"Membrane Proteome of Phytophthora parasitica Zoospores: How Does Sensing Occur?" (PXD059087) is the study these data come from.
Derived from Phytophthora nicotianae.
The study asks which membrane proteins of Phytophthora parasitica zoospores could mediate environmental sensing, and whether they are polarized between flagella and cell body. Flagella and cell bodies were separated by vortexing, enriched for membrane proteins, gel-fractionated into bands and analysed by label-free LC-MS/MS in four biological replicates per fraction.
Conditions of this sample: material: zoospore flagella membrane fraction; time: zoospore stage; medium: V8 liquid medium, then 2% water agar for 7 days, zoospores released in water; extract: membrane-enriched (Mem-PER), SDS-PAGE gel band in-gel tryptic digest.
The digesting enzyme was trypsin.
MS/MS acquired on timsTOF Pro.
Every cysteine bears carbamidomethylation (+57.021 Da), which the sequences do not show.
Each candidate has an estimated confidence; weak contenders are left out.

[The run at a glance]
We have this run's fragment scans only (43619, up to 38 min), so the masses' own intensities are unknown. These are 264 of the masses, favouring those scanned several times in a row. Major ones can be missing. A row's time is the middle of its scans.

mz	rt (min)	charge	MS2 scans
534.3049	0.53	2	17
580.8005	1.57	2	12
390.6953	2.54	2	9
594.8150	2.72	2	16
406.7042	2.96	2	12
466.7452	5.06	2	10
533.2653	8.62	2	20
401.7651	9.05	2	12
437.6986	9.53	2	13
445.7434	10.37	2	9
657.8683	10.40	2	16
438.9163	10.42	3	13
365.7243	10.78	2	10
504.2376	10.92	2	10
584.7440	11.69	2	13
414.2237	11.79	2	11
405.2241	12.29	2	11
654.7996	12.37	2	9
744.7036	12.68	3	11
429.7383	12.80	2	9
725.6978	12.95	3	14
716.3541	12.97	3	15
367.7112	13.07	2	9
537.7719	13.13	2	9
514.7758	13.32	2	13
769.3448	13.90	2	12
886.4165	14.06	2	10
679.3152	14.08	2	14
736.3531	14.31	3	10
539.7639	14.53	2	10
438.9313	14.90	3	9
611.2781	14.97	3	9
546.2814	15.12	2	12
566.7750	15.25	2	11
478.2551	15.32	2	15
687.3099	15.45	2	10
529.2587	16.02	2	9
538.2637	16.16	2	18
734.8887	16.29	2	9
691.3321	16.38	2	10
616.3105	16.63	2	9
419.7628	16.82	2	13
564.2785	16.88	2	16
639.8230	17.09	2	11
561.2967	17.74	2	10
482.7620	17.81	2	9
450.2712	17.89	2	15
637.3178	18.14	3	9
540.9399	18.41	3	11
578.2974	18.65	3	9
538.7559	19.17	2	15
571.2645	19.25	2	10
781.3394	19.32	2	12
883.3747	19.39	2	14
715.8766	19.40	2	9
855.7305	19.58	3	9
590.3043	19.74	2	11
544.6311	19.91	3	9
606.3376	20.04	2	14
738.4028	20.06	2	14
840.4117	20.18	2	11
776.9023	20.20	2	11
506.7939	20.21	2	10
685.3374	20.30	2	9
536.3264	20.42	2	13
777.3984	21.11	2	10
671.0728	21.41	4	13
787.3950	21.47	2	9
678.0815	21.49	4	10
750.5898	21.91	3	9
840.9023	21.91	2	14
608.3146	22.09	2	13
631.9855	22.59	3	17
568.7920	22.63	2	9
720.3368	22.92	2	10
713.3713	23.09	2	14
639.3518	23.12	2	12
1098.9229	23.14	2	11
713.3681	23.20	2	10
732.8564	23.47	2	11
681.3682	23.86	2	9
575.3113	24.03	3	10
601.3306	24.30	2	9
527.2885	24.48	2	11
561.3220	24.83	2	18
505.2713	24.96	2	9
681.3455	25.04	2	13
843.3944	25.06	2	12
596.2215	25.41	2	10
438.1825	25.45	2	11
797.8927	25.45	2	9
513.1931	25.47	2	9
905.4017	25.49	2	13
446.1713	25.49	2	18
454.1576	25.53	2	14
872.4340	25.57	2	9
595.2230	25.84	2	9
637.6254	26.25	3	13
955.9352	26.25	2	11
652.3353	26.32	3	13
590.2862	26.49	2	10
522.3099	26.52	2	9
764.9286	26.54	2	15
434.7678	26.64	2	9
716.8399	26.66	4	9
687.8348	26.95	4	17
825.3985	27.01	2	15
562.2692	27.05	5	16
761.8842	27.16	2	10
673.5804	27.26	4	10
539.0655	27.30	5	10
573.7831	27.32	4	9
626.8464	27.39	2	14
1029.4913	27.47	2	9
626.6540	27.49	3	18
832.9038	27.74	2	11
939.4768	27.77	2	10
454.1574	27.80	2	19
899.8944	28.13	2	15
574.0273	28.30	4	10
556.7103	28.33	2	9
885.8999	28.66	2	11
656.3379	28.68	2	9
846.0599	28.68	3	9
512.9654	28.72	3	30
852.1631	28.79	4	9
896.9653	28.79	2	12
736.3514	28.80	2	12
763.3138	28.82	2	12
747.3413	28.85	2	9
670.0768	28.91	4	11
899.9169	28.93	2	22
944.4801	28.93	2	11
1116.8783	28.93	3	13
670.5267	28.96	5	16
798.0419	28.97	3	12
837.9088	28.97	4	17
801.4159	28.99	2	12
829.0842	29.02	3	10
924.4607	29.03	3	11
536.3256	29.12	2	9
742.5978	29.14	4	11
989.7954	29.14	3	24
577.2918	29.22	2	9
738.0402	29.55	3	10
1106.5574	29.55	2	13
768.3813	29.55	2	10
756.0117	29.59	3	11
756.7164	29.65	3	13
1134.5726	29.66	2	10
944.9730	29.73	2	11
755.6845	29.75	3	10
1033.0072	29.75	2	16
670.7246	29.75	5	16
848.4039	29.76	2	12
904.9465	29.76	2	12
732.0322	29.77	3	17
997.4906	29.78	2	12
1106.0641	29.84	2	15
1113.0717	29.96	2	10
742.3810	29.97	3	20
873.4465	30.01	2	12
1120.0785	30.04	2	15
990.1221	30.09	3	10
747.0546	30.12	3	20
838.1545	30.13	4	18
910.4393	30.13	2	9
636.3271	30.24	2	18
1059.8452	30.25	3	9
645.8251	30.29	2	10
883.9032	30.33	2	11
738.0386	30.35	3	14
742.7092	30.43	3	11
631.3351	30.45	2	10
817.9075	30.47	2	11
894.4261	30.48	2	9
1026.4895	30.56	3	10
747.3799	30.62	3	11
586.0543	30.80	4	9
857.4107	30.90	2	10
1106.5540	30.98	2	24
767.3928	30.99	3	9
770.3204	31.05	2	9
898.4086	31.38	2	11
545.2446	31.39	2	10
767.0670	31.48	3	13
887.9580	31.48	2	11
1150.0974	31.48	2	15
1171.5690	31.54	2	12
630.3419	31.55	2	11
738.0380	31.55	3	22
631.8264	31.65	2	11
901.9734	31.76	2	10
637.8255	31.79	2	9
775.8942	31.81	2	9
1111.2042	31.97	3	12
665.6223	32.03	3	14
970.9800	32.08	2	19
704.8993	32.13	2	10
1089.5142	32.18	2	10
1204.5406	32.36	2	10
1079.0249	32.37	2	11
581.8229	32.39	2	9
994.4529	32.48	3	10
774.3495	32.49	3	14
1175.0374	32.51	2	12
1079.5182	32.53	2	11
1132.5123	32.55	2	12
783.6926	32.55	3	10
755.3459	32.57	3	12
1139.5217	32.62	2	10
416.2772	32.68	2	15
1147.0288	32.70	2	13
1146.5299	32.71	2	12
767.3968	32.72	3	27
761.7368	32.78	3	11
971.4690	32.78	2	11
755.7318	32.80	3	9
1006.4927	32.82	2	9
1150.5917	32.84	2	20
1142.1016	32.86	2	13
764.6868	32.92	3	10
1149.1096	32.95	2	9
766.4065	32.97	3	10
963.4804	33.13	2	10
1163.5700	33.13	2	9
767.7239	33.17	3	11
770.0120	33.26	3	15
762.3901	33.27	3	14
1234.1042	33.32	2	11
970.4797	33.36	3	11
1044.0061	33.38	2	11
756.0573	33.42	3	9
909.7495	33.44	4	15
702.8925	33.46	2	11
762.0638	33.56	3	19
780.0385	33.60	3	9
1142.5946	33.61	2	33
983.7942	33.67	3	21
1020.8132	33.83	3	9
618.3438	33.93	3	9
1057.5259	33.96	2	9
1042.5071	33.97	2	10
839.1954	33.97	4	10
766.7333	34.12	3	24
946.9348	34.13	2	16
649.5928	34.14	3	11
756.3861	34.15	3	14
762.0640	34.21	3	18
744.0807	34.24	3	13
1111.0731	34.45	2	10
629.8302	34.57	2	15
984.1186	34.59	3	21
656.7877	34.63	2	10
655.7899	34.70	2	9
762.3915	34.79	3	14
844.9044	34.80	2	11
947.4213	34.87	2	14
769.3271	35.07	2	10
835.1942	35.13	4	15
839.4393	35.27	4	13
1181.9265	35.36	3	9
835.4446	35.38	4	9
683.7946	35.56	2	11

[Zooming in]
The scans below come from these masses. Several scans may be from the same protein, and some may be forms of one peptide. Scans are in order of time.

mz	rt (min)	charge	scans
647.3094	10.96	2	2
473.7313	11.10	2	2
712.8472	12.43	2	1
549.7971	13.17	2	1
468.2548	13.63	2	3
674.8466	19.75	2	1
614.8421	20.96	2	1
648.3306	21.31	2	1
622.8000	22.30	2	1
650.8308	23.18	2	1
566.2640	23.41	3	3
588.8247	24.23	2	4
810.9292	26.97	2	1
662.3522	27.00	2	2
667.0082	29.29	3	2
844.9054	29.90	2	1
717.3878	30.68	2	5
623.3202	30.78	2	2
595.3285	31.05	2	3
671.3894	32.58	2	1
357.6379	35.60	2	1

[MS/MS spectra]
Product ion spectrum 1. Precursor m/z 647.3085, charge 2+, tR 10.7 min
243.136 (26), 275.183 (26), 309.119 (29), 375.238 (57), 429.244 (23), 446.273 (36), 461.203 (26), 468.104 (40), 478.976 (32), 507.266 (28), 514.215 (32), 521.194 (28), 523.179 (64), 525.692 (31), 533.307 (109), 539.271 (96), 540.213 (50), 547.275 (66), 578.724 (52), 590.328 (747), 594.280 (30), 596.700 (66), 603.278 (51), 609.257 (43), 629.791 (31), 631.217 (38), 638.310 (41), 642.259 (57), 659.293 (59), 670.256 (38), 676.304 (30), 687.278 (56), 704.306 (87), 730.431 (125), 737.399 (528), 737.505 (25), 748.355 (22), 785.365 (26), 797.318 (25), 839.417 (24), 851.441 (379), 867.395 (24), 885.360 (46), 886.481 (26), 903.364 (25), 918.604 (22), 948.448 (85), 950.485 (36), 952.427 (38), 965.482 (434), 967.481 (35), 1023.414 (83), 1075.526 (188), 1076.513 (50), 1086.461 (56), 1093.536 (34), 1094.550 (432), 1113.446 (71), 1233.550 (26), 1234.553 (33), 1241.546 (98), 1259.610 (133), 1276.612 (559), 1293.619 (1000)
Possible peptides:
1) AEQNNFGSATVR [probable]
Peak identities:
| m/z | ion |
|---|---|
| 375.238 | y3 |
| 429.244 | y4-NH3 |
| 446.273 | y4 |
| 533.307 | y5 |
| 540.213 | b5-NH3 |
| 547.275 | y10(2+) |
| 590.328 | y6 |
| 603.278 | y11-NH3(2+) |
| 638.310 | precursor-H2O(2+) |
| 676.304 | a6 |
| 687.278 | b6-NH3 |
| 704.306 | b6 |
| 737.399 | y7 |
| 851.441 | y8 |
| 948.448 | y9-NH3 |
| 965.482 | y9 |
| 1075.526 | y10-H2O |
| 1076.513 | y10-NH3 |
| 1093.536 | y10 |
| 1293.619 | precursor |

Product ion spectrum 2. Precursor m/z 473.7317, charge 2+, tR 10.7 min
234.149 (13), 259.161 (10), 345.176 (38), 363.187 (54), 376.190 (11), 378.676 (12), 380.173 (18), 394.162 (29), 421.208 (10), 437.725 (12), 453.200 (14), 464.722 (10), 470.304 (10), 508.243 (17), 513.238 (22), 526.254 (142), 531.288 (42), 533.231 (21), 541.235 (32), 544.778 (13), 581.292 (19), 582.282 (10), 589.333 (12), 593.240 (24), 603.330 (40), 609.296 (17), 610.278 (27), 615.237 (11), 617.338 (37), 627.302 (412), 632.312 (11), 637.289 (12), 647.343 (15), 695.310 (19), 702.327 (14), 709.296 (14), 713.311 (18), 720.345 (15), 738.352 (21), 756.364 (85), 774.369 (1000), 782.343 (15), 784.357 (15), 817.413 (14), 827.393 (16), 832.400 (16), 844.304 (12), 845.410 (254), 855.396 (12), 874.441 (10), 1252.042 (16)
Possible peptides:
1) TAFTYESK [confident]
Peak identities:
| m/z | ion |
|---|---|
| 234.149 | y2 |
| 345.176 | y3-H2O |
| 363.187 | y3 |
| 378.676 | y6-H2O(2+) |
| 394.162 | int. TYE |
| 421.208 | b4 |
| 464.722 | precursor-H2O(2+) |
| 508.243 | y4-H2O |
| 526.254 | y4 |
| 541.235 | int. FTYE |
| 609.296 | y5-H2O |
| 610.278 | y5-NH3 |
| 627.302 | y5 |
| 695.310 | b6-H2O |
| 713.311 | b6 |
| 756.364 | y6-H2O |
| 774.369 | y6 |
| 782.343 | b7-H2O |
| 827.393 | y7-H2O |
| 845.410 | y7 |

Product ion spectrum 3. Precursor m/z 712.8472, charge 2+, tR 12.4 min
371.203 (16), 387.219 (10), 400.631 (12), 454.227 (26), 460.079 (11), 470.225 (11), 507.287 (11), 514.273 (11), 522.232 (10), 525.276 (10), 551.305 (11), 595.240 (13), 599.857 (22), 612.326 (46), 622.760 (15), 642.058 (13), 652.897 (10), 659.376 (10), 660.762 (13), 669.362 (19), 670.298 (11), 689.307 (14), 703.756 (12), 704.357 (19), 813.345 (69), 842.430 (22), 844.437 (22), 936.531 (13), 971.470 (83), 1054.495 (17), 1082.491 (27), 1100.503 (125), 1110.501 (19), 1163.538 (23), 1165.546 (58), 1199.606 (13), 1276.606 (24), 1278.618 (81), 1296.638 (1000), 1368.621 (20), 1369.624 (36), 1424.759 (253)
Possible peptides:
1) GAPVEEETPAEAPK [probable]
Peak identities:
| m/z | ion |
|---|---|
| 454.227 | b5 |
| 612.326 | y6 |
| 842.430 | y8 |
| 971.470 | y9 |
| 1082.491 | y10-H2O |
| 1100.503 | y10 |
| 1110.501 | b11 |
| 1163.538 | b12-H2O |
| 1278.618 | y12-H2O |
| 1296.638 | y12 |

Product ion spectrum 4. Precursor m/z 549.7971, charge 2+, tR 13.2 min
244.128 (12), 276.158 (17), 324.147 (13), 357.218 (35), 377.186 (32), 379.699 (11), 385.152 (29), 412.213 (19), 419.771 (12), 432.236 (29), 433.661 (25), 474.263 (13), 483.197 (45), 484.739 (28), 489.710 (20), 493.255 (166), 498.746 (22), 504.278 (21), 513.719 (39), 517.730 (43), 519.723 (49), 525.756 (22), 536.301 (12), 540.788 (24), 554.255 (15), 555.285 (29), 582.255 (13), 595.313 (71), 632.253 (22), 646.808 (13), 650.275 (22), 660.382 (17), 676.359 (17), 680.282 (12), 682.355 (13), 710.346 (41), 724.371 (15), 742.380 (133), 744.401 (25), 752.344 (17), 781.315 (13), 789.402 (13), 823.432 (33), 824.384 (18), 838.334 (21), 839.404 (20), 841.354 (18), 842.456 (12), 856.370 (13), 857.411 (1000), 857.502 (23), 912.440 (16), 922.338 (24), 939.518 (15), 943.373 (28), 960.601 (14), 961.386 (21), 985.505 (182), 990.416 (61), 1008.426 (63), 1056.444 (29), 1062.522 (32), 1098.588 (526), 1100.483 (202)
Possible peptides:
1) LKDFYGVEK [confident]
Peak identities:
| m/z | ion |
|---|---|
| 244.128 | b4-NH3(2+) |
| 276.158 | y2 |
| 357.218 | b3 |
| 484.739 | y8-NH3(2+) |
| 493.255 | y8(2+) |
| 504.278 | b4 |
| 540.788 | precursor-H2O(2+) |
| 595.313 | y5 |
| 724.371 | b6 |
| 742.380 | y6 |
| 823.432 | b7 |
| 839.404 | y7-H2O |
| 857.411 | y7 |
| 985.505 | y8 |
| 1098.588 | precursor |

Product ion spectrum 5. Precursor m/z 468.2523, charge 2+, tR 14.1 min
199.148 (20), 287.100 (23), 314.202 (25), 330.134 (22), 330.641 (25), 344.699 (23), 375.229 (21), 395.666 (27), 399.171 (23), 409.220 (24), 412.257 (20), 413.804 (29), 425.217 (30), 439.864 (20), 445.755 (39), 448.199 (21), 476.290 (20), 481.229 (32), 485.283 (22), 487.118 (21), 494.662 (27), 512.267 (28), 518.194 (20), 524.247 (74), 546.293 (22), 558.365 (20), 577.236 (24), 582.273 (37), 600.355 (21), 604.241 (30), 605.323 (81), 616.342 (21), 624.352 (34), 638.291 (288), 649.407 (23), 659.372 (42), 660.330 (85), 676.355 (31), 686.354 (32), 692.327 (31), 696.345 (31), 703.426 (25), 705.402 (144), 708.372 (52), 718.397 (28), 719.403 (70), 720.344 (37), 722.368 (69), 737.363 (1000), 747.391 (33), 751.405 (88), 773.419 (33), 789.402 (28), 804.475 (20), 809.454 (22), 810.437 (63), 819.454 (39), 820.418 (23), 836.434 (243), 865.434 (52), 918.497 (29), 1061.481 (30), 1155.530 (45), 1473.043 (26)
Possible peptides:
1) VVVNDFSR [confident]
Peak identities:
| m/z | ion |
|---|---|
| 199.148 | b2 |
| 409.220 | y3 |
| 412.257 | b4 |
| 524.247 | y4 |
| 638.291 | y5 |
| 720.344 | y6-NH3 |
| 737.363 | y6 |
| 836.434 | y7 |

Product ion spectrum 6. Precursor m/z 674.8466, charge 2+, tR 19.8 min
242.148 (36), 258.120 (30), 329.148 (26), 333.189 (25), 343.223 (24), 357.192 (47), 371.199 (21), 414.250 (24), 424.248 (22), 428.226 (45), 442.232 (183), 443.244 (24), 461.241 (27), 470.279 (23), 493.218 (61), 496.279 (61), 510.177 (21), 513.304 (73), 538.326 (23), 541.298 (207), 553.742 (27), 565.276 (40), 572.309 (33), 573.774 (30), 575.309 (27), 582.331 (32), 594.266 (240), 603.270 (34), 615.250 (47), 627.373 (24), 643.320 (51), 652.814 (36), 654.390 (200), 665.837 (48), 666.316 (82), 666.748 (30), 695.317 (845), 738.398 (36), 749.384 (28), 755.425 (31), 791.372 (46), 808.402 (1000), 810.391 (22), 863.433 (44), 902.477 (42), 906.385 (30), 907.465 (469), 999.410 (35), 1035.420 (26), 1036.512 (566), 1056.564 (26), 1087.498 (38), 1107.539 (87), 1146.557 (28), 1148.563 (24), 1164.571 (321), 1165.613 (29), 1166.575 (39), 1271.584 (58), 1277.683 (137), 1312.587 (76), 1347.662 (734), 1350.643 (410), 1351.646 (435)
Possible peptides:
1) ALGAEVITTCSAR [confident]
Peak identities:
| m/z | ion |
|---|---|
| 242.148 | b3 |
| 333.189 | y3 |
| 442.232 | b5 |
| 493.218 | y4 |
| 513.304 | a6 |
| 541.298 | b6 |
| 573.774 | y11-H2O(2+) |
| 594.266 | y5 |
| 654.390 | b7 |
| 665.837 | precursor-H2O(2+) |
| 695.317 | y6 |
| 755.425 | b8 |
| 791.372 | y7-NH3 |
| 808.402 | y7 |
| 907.465 | y8 |
| 1036.512 | y9 |
| 1107.539 | y10 |
| 1146.557 | y11-H2O |
| 1164.571 | y11 |

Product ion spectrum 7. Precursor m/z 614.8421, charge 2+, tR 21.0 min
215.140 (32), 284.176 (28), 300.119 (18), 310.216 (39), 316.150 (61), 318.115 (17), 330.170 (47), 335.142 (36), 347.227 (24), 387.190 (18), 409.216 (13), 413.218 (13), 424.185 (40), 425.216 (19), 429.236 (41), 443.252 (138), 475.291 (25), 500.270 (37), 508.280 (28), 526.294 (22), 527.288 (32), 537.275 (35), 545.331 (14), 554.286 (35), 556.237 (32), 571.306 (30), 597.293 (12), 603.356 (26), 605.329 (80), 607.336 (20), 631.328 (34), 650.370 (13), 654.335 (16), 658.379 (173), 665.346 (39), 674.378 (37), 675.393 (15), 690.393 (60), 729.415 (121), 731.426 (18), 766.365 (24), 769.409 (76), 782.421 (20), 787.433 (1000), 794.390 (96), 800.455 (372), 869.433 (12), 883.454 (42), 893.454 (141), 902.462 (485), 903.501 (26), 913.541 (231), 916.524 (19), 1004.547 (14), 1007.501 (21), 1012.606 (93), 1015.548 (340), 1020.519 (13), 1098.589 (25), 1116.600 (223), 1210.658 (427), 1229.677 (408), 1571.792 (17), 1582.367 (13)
Possible peptides:
1) SEVIAAPVSEVK [likely]
Peak identities:
| m/z | ion |
|---|---|
| 316.150 | b3 |
| 429.236 | b4 |
| 500.270 | b5 |
| 571.306 | b6 |
| 658.379 | y6 |
| 729.415 | y7 |
| 800.455 | y8 |
| 913.541 | y9 |
| 1012.606 | y10 |

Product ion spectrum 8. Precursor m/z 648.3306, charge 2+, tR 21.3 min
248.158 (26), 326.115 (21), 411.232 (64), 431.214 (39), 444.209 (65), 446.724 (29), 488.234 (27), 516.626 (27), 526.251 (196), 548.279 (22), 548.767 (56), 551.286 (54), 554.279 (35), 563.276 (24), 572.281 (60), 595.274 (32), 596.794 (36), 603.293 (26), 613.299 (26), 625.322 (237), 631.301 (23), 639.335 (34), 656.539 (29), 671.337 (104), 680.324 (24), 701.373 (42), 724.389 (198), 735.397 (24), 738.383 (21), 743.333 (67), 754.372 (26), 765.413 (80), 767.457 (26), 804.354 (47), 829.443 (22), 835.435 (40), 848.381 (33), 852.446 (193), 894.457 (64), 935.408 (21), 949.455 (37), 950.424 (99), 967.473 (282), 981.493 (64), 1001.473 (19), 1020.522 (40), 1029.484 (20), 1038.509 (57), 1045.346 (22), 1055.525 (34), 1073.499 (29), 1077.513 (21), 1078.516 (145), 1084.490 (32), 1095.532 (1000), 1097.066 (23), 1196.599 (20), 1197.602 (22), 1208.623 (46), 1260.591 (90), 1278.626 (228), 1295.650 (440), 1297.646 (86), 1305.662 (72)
Possible peptides:
1) SLGADQVVDYTK [confident]
Peak identities:
| m/z | ion |
|---|---|
| 248.158 | y2 |
| 444.209 | b5 |
| 526.251 | y4 |
| 625.322 | y5 |
| 671.337 | b7 |
| 724.389 | y6 |
| 852.446 | y7 |
| 949.455 | y8-H2O |
| 967.473 | y8 |
| 1038.509 | y9 |
| 1077.513 | y10-H2O |
| 1078.516 | y10-NH3 |
| 1095.532 | y10 |
| 1208.623 | y11 |
| 1295.650 | precursor |
Probable co-eluting peptide: VVDSETIQEFK (2+, m/z 647.83): y4 551.286, y6 765.413, y7 894.457, y8 981.493, b9 1001.473

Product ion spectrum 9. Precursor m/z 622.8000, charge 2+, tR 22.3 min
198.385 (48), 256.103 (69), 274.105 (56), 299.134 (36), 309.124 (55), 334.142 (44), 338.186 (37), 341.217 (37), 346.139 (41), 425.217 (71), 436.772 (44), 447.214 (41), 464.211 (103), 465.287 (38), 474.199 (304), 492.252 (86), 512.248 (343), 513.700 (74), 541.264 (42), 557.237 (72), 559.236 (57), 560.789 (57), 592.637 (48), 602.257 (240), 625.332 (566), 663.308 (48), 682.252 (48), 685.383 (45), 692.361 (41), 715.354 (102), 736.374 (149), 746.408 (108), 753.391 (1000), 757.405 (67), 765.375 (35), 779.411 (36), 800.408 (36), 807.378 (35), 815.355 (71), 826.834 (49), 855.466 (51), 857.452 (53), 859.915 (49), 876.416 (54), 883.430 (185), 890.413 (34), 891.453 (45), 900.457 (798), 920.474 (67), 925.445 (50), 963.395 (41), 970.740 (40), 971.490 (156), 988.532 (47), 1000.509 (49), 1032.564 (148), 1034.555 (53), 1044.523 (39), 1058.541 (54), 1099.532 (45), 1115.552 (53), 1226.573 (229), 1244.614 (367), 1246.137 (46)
Possible peptides:
1) EGSAFQLSSYR [confident]
Peak identities:
| m/z | ion |
|---|---|
| 274.105 | b3 |
| 338.186 | y2 |
| 425.217 | y3 |
| 474.199 | b5-H2O |
| 512.248 | y4 |
| 602.257 | b6-H2O |
| 625.332 | y5 |
| 715.354 | b7-H2O |
| 736.374 | y6-NH3 |
| 753.391 | y6 |
| 883.430 | y7-NH3 |
| 900.457 | y7 |
| 971.490 | y8 |
| 1058.541 | y9 |
| 1115.552 | y10 |

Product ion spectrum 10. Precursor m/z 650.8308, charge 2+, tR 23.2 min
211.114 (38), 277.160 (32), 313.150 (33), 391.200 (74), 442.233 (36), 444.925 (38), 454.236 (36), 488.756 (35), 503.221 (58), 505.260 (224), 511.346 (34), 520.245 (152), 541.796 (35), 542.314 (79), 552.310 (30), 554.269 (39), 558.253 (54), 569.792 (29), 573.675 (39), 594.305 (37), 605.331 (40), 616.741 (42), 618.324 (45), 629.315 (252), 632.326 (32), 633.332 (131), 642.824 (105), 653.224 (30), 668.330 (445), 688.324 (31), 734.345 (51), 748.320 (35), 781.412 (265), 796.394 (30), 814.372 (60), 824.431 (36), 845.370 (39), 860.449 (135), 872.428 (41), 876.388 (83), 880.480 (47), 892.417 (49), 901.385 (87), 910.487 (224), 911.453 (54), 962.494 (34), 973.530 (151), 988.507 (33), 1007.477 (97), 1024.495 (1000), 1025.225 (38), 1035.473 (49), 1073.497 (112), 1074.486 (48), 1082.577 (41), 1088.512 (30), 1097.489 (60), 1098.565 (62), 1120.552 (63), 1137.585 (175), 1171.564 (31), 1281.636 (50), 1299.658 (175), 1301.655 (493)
Possible peptides:
1) YLNELYGDSVK [confident]
Peak identities:
| m/z | ion |
|---|---|
| 277.160 | b2 |
| 391.200 | b3 |
| 503.221 | b4-NH3 |
| 505.260 | y5 |
| 520.245 | b4 |
| 605.331 | a5 |
| 633.332 | b5 |
| 668.330 | y6 |
| 781.412 | y7 |
| 796.394 | b6 |
| 1007.477 | y9-NH3 |
| 1024.495 | y9 |
| 1120.552 | y10-NH3 |
| 1137.585 | y10 |

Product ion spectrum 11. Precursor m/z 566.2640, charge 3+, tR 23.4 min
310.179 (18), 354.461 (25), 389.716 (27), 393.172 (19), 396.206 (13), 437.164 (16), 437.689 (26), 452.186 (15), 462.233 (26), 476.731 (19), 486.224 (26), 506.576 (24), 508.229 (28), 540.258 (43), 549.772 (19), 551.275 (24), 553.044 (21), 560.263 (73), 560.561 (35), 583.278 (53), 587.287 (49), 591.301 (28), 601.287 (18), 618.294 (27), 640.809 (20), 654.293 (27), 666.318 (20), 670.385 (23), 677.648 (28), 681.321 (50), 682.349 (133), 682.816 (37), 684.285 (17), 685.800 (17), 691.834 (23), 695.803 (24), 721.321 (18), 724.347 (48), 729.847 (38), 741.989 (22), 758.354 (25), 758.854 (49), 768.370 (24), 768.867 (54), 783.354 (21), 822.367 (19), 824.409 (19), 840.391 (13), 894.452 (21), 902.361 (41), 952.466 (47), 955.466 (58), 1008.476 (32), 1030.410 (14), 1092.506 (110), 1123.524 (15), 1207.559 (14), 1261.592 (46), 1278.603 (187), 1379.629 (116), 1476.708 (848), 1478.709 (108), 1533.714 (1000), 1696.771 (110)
Possible peptides:
1) YGPTWHCIVGSEYK [confident]
Peak identities:
| m/z | ion |
|---|---|
| 310.179 | y2 |
| 508.229 | b8(2+) |
| 560.263 | precursor-H2O(3+) |
| 583.278 | y5 |
| 681.321 | y11-H2O(2+) |
| 682.349 | y6 |
| 729.847 | y12-H2O(2+) |
| 758.354 | y13-H2O(2+) |
| 758.854 | y13-NH3(2+) |
| 902.361 | b7 |
| 955.466 | y8 |
| 1092.506 | y9 |
| 1261.592 | y10-NH3 |
| 1278.603 | y10 |
| 1379.629 | y11 |
| 1476.708 | y12 |
| 1533.714 | y13 |

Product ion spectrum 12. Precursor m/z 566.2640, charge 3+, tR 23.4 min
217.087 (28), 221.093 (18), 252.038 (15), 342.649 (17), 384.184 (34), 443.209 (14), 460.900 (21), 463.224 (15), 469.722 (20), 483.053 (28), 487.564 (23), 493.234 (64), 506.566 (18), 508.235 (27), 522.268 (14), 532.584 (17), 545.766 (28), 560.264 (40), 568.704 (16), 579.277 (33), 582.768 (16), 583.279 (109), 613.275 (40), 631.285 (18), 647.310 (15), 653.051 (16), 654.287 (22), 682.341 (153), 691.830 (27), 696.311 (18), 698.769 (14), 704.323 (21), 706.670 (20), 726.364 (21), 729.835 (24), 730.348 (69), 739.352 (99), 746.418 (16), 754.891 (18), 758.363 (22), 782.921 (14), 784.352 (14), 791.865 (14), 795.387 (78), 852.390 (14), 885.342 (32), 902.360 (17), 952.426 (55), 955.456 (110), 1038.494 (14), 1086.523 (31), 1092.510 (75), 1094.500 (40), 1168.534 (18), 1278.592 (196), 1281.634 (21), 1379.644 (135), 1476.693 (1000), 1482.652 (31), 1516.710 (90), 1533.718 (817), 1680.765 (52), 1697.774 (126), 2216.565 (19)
The same precursor as scan 11 and at about the same time. Shared peaks include scan 11's y5, y6, y8, y9, y10, y11, y12 and y13.
Possible peptides:
1) YGPTWHCIVGSEYK [confident]
Peak identities:
| m/z | ion |
|---|---|
| 221.093 | b2 |
| 469.722 | y8-NH3(2+) |
| 560.264 | precursor-H2O(3+) |
| 583.279 | y5 |
| 631.285 | y10-NH3(2+) |
| 682.341 | y6 |
| 758.363 | y13-H2O(2+) |
| 902.360 | b7 |
| 955.456 | y8 |
| 1092.510 | y9 |
| 1278.592 | y10 |
| 1379.644 | y11 |
| 1476.693 | y12 |
| 1533.718 | y13 |

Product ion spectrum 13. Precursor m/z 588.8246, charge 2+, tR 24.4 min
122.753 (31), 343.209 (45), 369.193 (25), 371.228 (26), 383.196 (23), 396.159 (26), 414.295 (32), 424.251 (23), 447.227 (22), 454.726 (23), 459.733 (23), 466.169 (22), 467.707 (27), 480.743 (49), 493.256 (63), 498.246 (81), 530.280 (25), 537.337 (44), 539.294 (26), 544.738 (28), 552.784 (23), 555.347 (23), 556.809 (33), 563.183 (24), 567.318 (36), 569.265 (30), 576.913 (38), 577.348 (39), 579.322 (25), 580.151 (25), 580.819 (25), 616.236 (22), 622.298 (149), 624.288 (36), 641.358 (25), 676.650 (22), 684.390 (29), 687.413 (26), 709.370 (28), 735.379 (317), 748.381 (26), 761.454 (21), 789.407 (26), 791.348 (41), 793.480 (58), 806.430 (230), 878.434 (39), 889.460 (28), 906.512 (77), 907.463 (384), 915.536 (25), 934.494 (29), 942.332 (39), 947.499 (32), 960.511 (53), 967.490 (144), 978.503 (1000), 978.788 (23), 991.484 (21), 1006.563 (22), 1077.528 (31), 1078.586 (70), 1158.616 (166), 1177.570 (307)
Possible peptides:
1) VVATAIENFGR [confident]
Peak identities:
| m/z | ion |
|---|---|
| 371.228 | b4 |
| 424.251 | b5-H2O |
| 480.743 | y9-H2O(2+) |
| 493.256 | y4 |
| 530.280 | y10-H2O(2+) |
| 537.337 | b6-H2O |
| 539.294 | y10(2+) |
| 555.347 | b6 |
| 622.298 | y5 |
| 684.390 | b7 |
| 735.379 | y6 |
| 806.430 | y7 |
| 889.460 | y8-H2O |
| 907.463 | y8 |
| 978.503 | y9 |

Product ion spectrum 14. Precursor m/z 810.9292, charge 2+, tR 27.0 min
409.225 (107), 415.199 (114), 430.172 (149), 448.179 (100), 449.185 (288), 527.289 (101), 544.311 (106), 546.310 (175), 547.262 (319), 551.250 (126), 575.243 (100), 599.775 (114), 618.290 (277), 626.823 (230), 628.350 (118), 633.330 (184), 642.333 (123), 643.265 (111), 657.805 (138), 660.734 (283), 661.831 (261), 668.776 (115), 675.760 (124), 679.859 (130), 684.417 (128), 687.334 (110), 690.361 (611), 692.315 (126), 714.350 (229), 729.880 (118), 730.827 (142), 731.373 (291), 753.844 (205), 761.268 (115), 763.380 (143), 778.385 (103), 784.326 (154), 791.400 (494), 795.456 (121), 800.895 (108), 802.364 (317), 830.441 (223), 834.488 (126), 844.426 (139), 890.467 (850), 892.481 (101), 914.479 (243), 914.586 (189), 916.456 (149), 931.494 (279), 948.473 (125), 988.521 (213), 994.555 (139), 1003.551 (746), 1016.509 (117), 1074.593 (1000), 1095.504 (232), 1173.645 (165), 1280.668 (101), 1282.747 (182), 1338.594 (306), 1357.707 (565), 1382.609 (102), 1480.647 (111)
Possible peptides:
1) FDGQVAIVTGSGSGIGR [confident]
Peak identities:
| m/z | ion |
|---|---|
| 430.172 | b4-H2O |
| 448.179 | b4 |
| 546.310 | y6 |
| 547.262 | b5 |
| 618.290 | b6 |
| 633.330 | y7 |
| 690.361 | y8 |
| 714.350 | b7-NH3 |
| 731.373 | b7 |
| 791.400 | y9 |
| 830.441 | b8 |
| 890.467 | y10 |
| 914.479 | b9-NH3 |
| 931.494 | b9 |
| 988.521 | b10 |
| 1003.551 | y11 |
| 1074.593 | y12 |
| 1173.645 | y13 |

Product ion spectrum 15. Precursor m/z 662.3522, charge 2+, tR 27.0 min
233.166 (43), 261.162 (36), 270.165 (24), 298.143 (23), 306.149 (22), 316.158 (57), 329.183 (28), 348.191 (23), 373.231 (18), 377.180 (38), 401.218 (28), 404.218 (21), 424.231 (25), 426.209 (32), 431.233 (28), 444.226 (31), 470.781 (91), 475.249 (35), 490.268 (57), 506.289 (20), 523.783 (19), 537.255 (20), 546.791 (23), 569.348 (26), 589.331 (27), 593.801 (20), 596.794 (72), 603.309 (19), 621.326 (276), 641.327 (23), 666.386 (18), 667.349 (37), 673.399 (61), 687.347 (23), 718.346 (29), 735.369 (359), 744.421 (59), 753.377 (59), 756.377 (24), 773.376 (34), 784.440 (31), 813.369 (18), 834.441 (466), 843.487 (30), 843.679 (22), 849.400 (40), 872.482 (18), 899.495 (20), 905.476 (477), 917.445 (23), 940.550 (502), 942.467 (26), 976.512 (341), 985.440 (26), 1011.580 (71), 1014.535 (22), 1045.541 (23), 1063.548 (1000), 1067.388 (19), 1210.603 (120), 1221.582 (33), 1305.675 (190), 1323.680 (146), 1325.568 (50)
Possible peptides:
1) IFSAAVNPVDYK [confident]
Peak identities:
| m/z | ion |
|---|---|
| 233.166 | a2 |
| 261.162 | b2 |
| 329.183 | int. SAAV |
| 348.191 | b3 |
| 377.180 | int. FSAA |
| 401.218 | b4-H2O |
| 444.226 | y8-H2O(2+) |
| 490.268 | b5 |
| 589.331 | b6 |
| 596.794 | y11-H2O(2+) |
| 603.309 | y5-H2O |
| 621.326 | y5 |
| 718.346 | y6-NH3 |
| 735.369 | y6 |
| 834.441 | y7 |
| 899.495 | b9 |
| 905.476 | y8 |
| 976.512 | y9 |
| 1014.535 | b10 |
| 1045.541 | y10-H2O |
| 1063.548 | y10 |
| 1210.603 | y11 |

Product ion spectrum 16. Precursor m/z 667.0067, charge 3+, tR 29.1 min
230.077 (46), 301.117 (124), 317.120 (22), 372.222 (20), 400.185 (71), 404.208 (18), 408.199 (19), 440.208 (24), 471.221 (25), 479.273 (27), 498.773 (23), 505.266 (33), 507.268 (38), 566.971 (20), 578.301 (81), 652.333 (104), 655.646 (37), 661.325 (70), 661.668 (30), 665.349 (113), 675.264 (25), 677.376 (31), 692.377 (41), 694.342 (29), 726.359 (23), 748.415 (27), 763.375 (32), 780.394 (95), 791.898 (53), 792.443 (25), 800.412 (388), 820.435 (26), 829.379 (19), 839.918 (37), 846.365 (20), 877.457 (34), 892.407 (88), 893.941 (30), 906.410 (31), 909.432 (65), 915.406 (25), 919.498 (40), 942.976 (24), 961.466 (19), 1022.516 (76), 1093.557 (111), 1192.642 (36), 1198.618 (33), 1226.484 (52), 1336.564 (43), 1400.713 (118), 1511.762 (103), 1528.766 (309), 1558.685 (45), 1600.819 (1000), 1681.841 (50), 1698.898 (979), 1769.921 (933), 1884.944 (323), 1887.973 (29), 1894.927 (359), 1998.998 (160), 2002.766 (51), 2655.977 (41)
Possible peptides:
1) NDAVAQAHVALEQFTQEK [confident]
Peak identities:
| m/z | ion |
|---|---|
| 230.077 | b2 |
| 301.117 | b3 |
| 400.185 | b4 |
| 404.208 | y3 |
| 408.199 | int. AQAH |
| 471.221 | b5 |
| 505.266 | y4 |
| 566.971 | y15(3+) |
| 652.333 | y5 |
| 661.325 | precursor-NH3(3+) |
| 665.349 | y11(2+) |
| 763.375 | y6-NH3 |
| 780.394 | y6 |
| 791.898 | y14-NH3(2+) |
| 800.412 | y14(2+) |
| 892.407 | y7-NH3 |
| 909.432 | y7 |
| 942.976 | y17(2+) |
| 1022.516 | y8 |
| 1093.557 | y9 |
| 1192.642 | y10 |
| 1400.713 | y12 |
| 1511.762 | y13-NH3 |
| 1528.766 | y13 |
| 1681.841 | y15-NH3 |
| 1698.898 | y15 |
| 1769.921 | y16 |
| 1884.944 | y17 |
| 1998.998 | precursor |

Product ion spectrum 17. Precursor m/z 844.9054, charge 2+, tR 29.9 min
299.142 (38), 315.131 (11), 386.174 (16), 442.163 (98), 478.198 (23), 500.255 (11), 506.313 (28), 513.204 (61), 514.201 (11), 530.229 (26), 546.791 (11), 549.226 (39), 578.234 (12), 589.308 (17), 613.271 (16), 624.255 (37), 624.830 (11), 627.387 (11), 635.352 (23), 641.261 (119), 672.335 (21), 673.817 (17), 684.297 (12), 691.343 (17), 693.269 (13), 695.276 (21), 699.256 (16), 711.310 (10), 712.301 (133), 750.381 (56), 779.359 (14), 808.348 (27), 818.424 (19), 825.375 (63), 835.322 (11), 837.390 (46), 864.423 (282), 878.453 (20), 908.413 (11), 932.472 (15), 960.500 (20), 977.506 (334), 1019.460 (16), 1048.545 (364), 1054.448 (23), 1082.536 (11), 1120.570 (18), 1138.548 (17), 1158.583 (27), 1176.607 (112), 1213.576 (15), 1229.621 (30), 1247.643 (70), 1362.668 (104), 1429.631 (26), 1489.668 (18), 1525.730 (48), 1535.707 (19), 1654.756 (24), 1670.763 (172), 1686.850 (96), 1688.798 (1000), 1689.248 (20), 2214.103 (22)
Possible peptides:
1) YYDAQALNDEFIAR [confident]
Peak identities:
| m/z | ion |
|---|---|
| 299.142 | a2 |
| 315.131 | int. DAQ |
| 442.163 | b3 |
| 478.198 | int. YDAQ |
| 506.313 | y4 |
| 513.204 | b4 |
| 635.352 | y5 |
| 641.261 | b5 |
| 684.297 | a6 |
| 695.276 | b6-NH3 |
| 712.301 | b6 |
| 750.381 | y6 |
| 808.348 | b7-NH3 |
| 825.375 | b7 |
| 864.423 | y7 |
| 977.506 | y8 |
| 1048.545 | y9 |
| 1054.448 | b9 |
| 1158.583 | y10-H2O |
| 1176.607 | y10 |
| 1229.621 | y11-H2O |
| 1247.643 | y11 |
| 1362.668 | y12 |
| 1525.730 | y13 |
| 1688.798 | precursor |

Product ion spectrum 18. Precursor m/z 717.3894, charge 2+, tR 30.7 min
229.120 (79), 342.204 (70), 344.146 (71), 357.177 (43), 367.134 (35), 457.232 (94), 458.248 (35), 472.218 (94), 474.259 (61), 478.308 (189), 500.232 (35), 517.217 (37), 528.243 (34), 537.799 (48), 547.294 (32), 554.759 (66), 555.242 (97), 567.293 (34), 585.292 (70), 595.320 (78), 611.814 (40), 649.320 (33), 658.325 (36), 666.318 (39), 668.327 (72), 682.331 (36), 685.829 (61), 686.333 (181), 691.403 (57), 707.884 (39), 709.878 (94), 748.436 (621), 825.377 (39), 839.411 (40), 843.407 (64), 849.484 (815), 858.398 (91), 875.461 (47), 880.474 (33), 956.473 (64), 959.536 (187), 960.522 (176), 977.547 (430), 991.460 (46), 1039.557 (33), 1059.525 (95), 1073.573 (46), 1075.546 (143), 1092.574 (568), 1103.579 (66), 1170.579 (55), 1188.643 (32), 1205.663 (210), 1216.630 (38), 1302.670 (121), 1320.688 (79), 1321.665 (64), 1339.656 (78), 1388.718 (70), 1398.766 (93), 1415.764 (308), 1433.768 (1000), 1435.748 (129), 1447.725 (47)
Possible peptides:
1) IDLDQTGNVFIAK [confident]
Peak identities:
| m/z | ion |
|---|---|
| 229.120 | b2 |
| 342.204 | b3 |
| 344.146 | int. DLD |
| 357.177 | int. LDQ |
| 457.232 | b4 |
| 478.308 | y4 |
| 585.292 | b5 |
| 668.327 | b6-H2O |
| 686.333 | b6 |
| 748.436 | y7 |
| 849.484 | y8 |
| 956.473 | b9 |
| 959.536 | y9-H2O |
| 960.522 | y9-NH3 |
| 977.547 | y9 |
| 1075.546 | y10-NH3 |
| 1092.574 | y10 |
| 1188.643 | y11-NH3 |
| 1205.663 | y11 |
| 1216.630 | b11 |
| 1302.670 | y12-H2O |
| 1320.688 | y12 |
| 1433.768 | precursor |

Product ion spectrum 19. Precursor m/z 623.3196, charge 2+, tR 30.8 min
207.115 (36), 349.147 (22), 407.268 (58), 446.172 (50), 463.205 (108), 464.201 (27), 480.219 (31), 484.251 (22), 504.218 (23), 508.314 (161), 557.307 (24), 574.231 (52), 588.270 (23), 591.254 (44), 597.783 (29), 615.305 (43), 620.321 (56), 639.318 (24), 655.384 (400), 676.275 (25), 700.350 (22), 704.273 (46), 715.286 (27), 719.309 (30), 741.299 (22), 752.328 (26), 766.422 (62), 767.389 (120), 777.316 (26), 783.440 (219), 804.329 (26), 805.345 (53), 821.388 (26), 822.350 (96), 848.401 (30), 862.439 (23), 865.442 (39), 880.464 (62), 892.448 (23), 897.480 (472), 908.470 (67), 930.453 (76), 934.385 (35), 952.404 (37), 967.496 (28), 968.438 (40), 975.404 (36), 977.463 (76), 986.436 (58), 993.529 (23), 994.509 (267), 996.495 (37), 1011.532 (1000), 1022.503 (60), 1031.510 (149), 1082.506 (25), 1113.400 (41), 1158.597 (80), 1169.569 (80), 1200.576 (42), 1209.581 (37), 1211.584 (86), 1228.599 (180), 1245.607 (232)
Possible peptides:
1) SFNNQFTFLK [confident]
Peak identities:
| m/z | ion |
|---|---|
| 207.115 | a2 |
| 349.147 | b3 |
| 407.268 | y3 |
| 446.172 | b4-NH3 |
| 504.218 | int. FNNQ |
| 508.314 | y4 |
| 574.231 | b5-NH3 |
| 591.254 | b5 |
| 655.384 | y5 |
| 766.422 | y6-NH3 |
| 783.440 | y6 |
| 822.350 | b7-NH3 |
| 880.464 | y7-NH3 |
| 897.480 | y7 |
| 968.438 | b8-H2O |
| 986.436 | b8 |
| 993.529 | y8-H2O |
| 994.509 | y8-NH3 |
| 1011.532 | y8 |
| 1082.506 | b9-NH3 |
| 1158.597 | y9 |

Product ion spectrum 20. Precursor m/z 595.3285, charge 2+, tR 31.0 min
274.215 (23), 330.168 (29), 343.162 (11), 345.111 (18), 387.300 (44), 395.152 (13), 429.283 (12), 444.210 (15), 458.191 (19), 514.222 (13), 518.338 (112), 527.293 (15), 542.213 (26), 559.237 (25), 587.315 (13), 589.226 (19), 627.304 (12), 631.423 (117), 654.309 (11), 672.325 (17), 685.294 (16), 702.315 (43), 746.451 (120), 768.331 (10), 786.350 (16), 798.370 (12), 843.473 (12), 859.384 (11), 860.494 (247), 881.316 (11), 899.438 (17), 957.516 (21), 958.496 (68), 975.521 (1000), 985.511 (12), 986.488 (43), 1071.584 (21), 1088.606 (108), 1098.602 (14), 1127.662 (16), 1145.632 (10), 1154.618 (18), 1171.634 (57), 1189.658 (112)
Possible peptides: unidentified

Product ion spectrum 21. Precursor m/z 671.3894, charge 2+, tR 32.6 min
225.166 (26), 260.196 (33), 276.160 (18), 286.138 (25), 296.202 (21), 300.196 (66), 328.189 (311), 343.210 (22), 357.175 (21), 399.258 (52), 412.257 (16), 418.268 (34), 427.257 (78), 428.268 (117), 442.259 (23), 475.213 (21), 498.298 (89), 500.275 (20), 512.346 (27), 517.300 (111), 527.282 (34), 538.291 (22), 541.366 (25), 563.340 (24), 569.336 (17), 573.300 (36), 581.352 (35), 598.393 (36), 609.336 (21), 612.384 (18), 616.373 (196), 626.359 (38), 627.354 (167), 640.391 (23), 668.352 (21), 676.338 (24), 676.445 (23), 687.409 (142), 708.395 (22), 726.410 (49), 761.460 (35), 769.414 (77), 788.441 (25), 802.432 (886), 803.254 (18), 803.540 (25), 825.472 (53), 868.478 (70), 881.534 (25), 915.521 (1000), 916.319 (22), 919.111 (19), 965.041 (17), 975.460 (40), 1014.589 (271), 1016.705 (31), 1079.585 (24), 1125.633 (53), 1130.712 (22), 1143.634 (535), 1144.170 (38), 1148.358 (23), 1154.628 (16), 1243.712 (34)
Possible peptides:
1) VVEVLDAVVAAEK [confident]
Peak identities:
| m/z | ion |
|---|---|
| 276.160 | y2 |
| 300.196 | a3 |
| 328.189 | b3 |
| 427.257 | b4 |
| 500.275 | y5-NH3 |
| 517.300 | y5 |
| 616.373 | y6 |
| 687.409 | y7 |
| 708.395 | b7-H2O |
| 726.410 | b7 |
| 802.432 | y8 |
| 825.472 | b8 |
| 915.521 | y9 |
| 1014.589 | y10 |
| 1125.633 | y11-H2O |
| 1143.634 | y11 |

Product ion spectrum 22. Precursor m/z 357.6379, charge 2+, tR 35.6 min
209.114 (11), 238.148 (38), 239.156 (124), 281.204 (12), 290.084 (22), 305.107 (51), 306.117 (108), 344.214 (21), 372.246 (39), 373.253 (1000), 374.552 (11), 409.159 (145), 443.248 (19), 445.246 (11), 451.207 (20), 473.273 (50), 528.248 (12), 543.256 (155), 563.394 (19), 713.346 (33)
Possible peptides: unassigned

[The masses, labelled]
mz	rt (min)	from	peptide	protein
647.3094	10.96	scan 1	AEQNNFGSATVR	Endosomal protein P24B (A0A0W8C882)
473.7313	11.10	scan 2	TAFTYESK	Dynein light chain (A0A0W8CNS9)
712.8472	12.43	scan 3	GAPVEEETPAEAPK	PX domain-containing protein (W2M2K8)
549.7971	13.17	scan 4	LKDFYGVEK	Protein root UVB sensitive/RUS domain-containing protein (W2NVU9)
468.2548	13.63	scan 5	VVVNDFSR	Ketoreductase domain-containing protein (A0A0W8CP88)
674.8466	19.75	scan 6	ALGAEVITTCSAR	Enoyl reductase (ER) domain-containing protein (W2M4B0)
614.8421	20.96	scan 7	SEVIAAPVSEVK (uncertain)	PX domain-containing protein (W2M2K8), if the peptide is right
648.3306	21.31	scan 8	SLGADQVVDYTK	Enoyl reductase (ER) domain-containing protein (W2M4B0)
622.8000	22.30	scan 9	EGSAFQLSSYR	Choline/carnitine acyltransferase domain-containing protein (W2P8Z5)
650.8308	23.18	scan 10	YLNELYGDSVK	Choline/carnitine acyltransferase domain-containing protein (W2P8Z5)
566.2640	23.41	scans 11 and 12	YGPTWHCIVGSEYK	Dynein light chain (A0A0W8CNS9)
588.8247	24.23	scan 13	VVATAIENFGR	Ketoreductase domain-containing protein (A0A0W8CP88)
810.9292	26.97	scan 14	FDGQVAIVTGSGSGIGR	Ketoreductase domain-containing protein (A0A0W8CP88)
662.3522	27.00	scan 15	IFSAAVNPVDYK	Enoyl reductase (ER) domain-containing protein (W2M4B0)
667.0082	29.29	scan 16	NDAVAQAHVALEQFTQEK	Dynein light chain (A0A0W8CNS9)
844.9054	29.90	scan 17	YYDAQALNDEFIAR	Protein root UVB sensitive/RUS domain-containing protein (W2NVU9)
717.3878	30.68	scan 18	IDLDQTGNVFIAK	Phosphoacetylglucosamine mutase (W2NZU1)
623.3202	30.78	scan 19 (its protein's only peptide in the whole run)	SFNNQFTFLK	Carboxypeptidase (A0A0W8C9F5) (rests on one peptide)
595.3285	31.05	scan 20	unknown	-
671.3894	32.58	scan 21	VVEVLDAVVAAEK	Phosphoacetylglucosamine mutase (W2NZU1)
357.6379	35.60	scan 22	unknown	-

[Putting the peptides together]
- Scans 2, 11, 12 and 16: 3 peptides of Dynein light chain (AM587_10011533, A0A0W8CNS9). These scans cover residues 21-38 and 52-73 of its 91 residues.
- Scans 4 and 17: 2 peptides of Protein root UVB sensitive/RUS domain-containing protein (L914_03791, W2NVU9). These scans cover residues 389-397 and 455-468 of its 492 residues.
- Scans 5, 13 and 14: 3 peptides of Ketoreductase domain-containing protein (AM587_10014204, A0A0W8CP88). These scans cover residues 4-20, 33-40 and 70-80 of its 289 residues.
- Scans 6, 8 and 15: 3 peptides of Enoyl reductase (ER) domain-containing protein (L917_00153, W2M4B0). These scans cover residues 43-54, 179-191 and 198-209 of its 327 residues.
- Scans 9 and 10: 2 peptides of Choline/carnitine acyltransferase domain-containing protein (L914_00597, W2P8Z5). These scans cover residues 376-386 and 602-612 of its 640 residues.
- Scans 18 and 21: 2 peptides of Phosphoacetylglucosamine mutase (L914_03026, W2NZU1). These scans cover residues 109-134 of its 561 residues.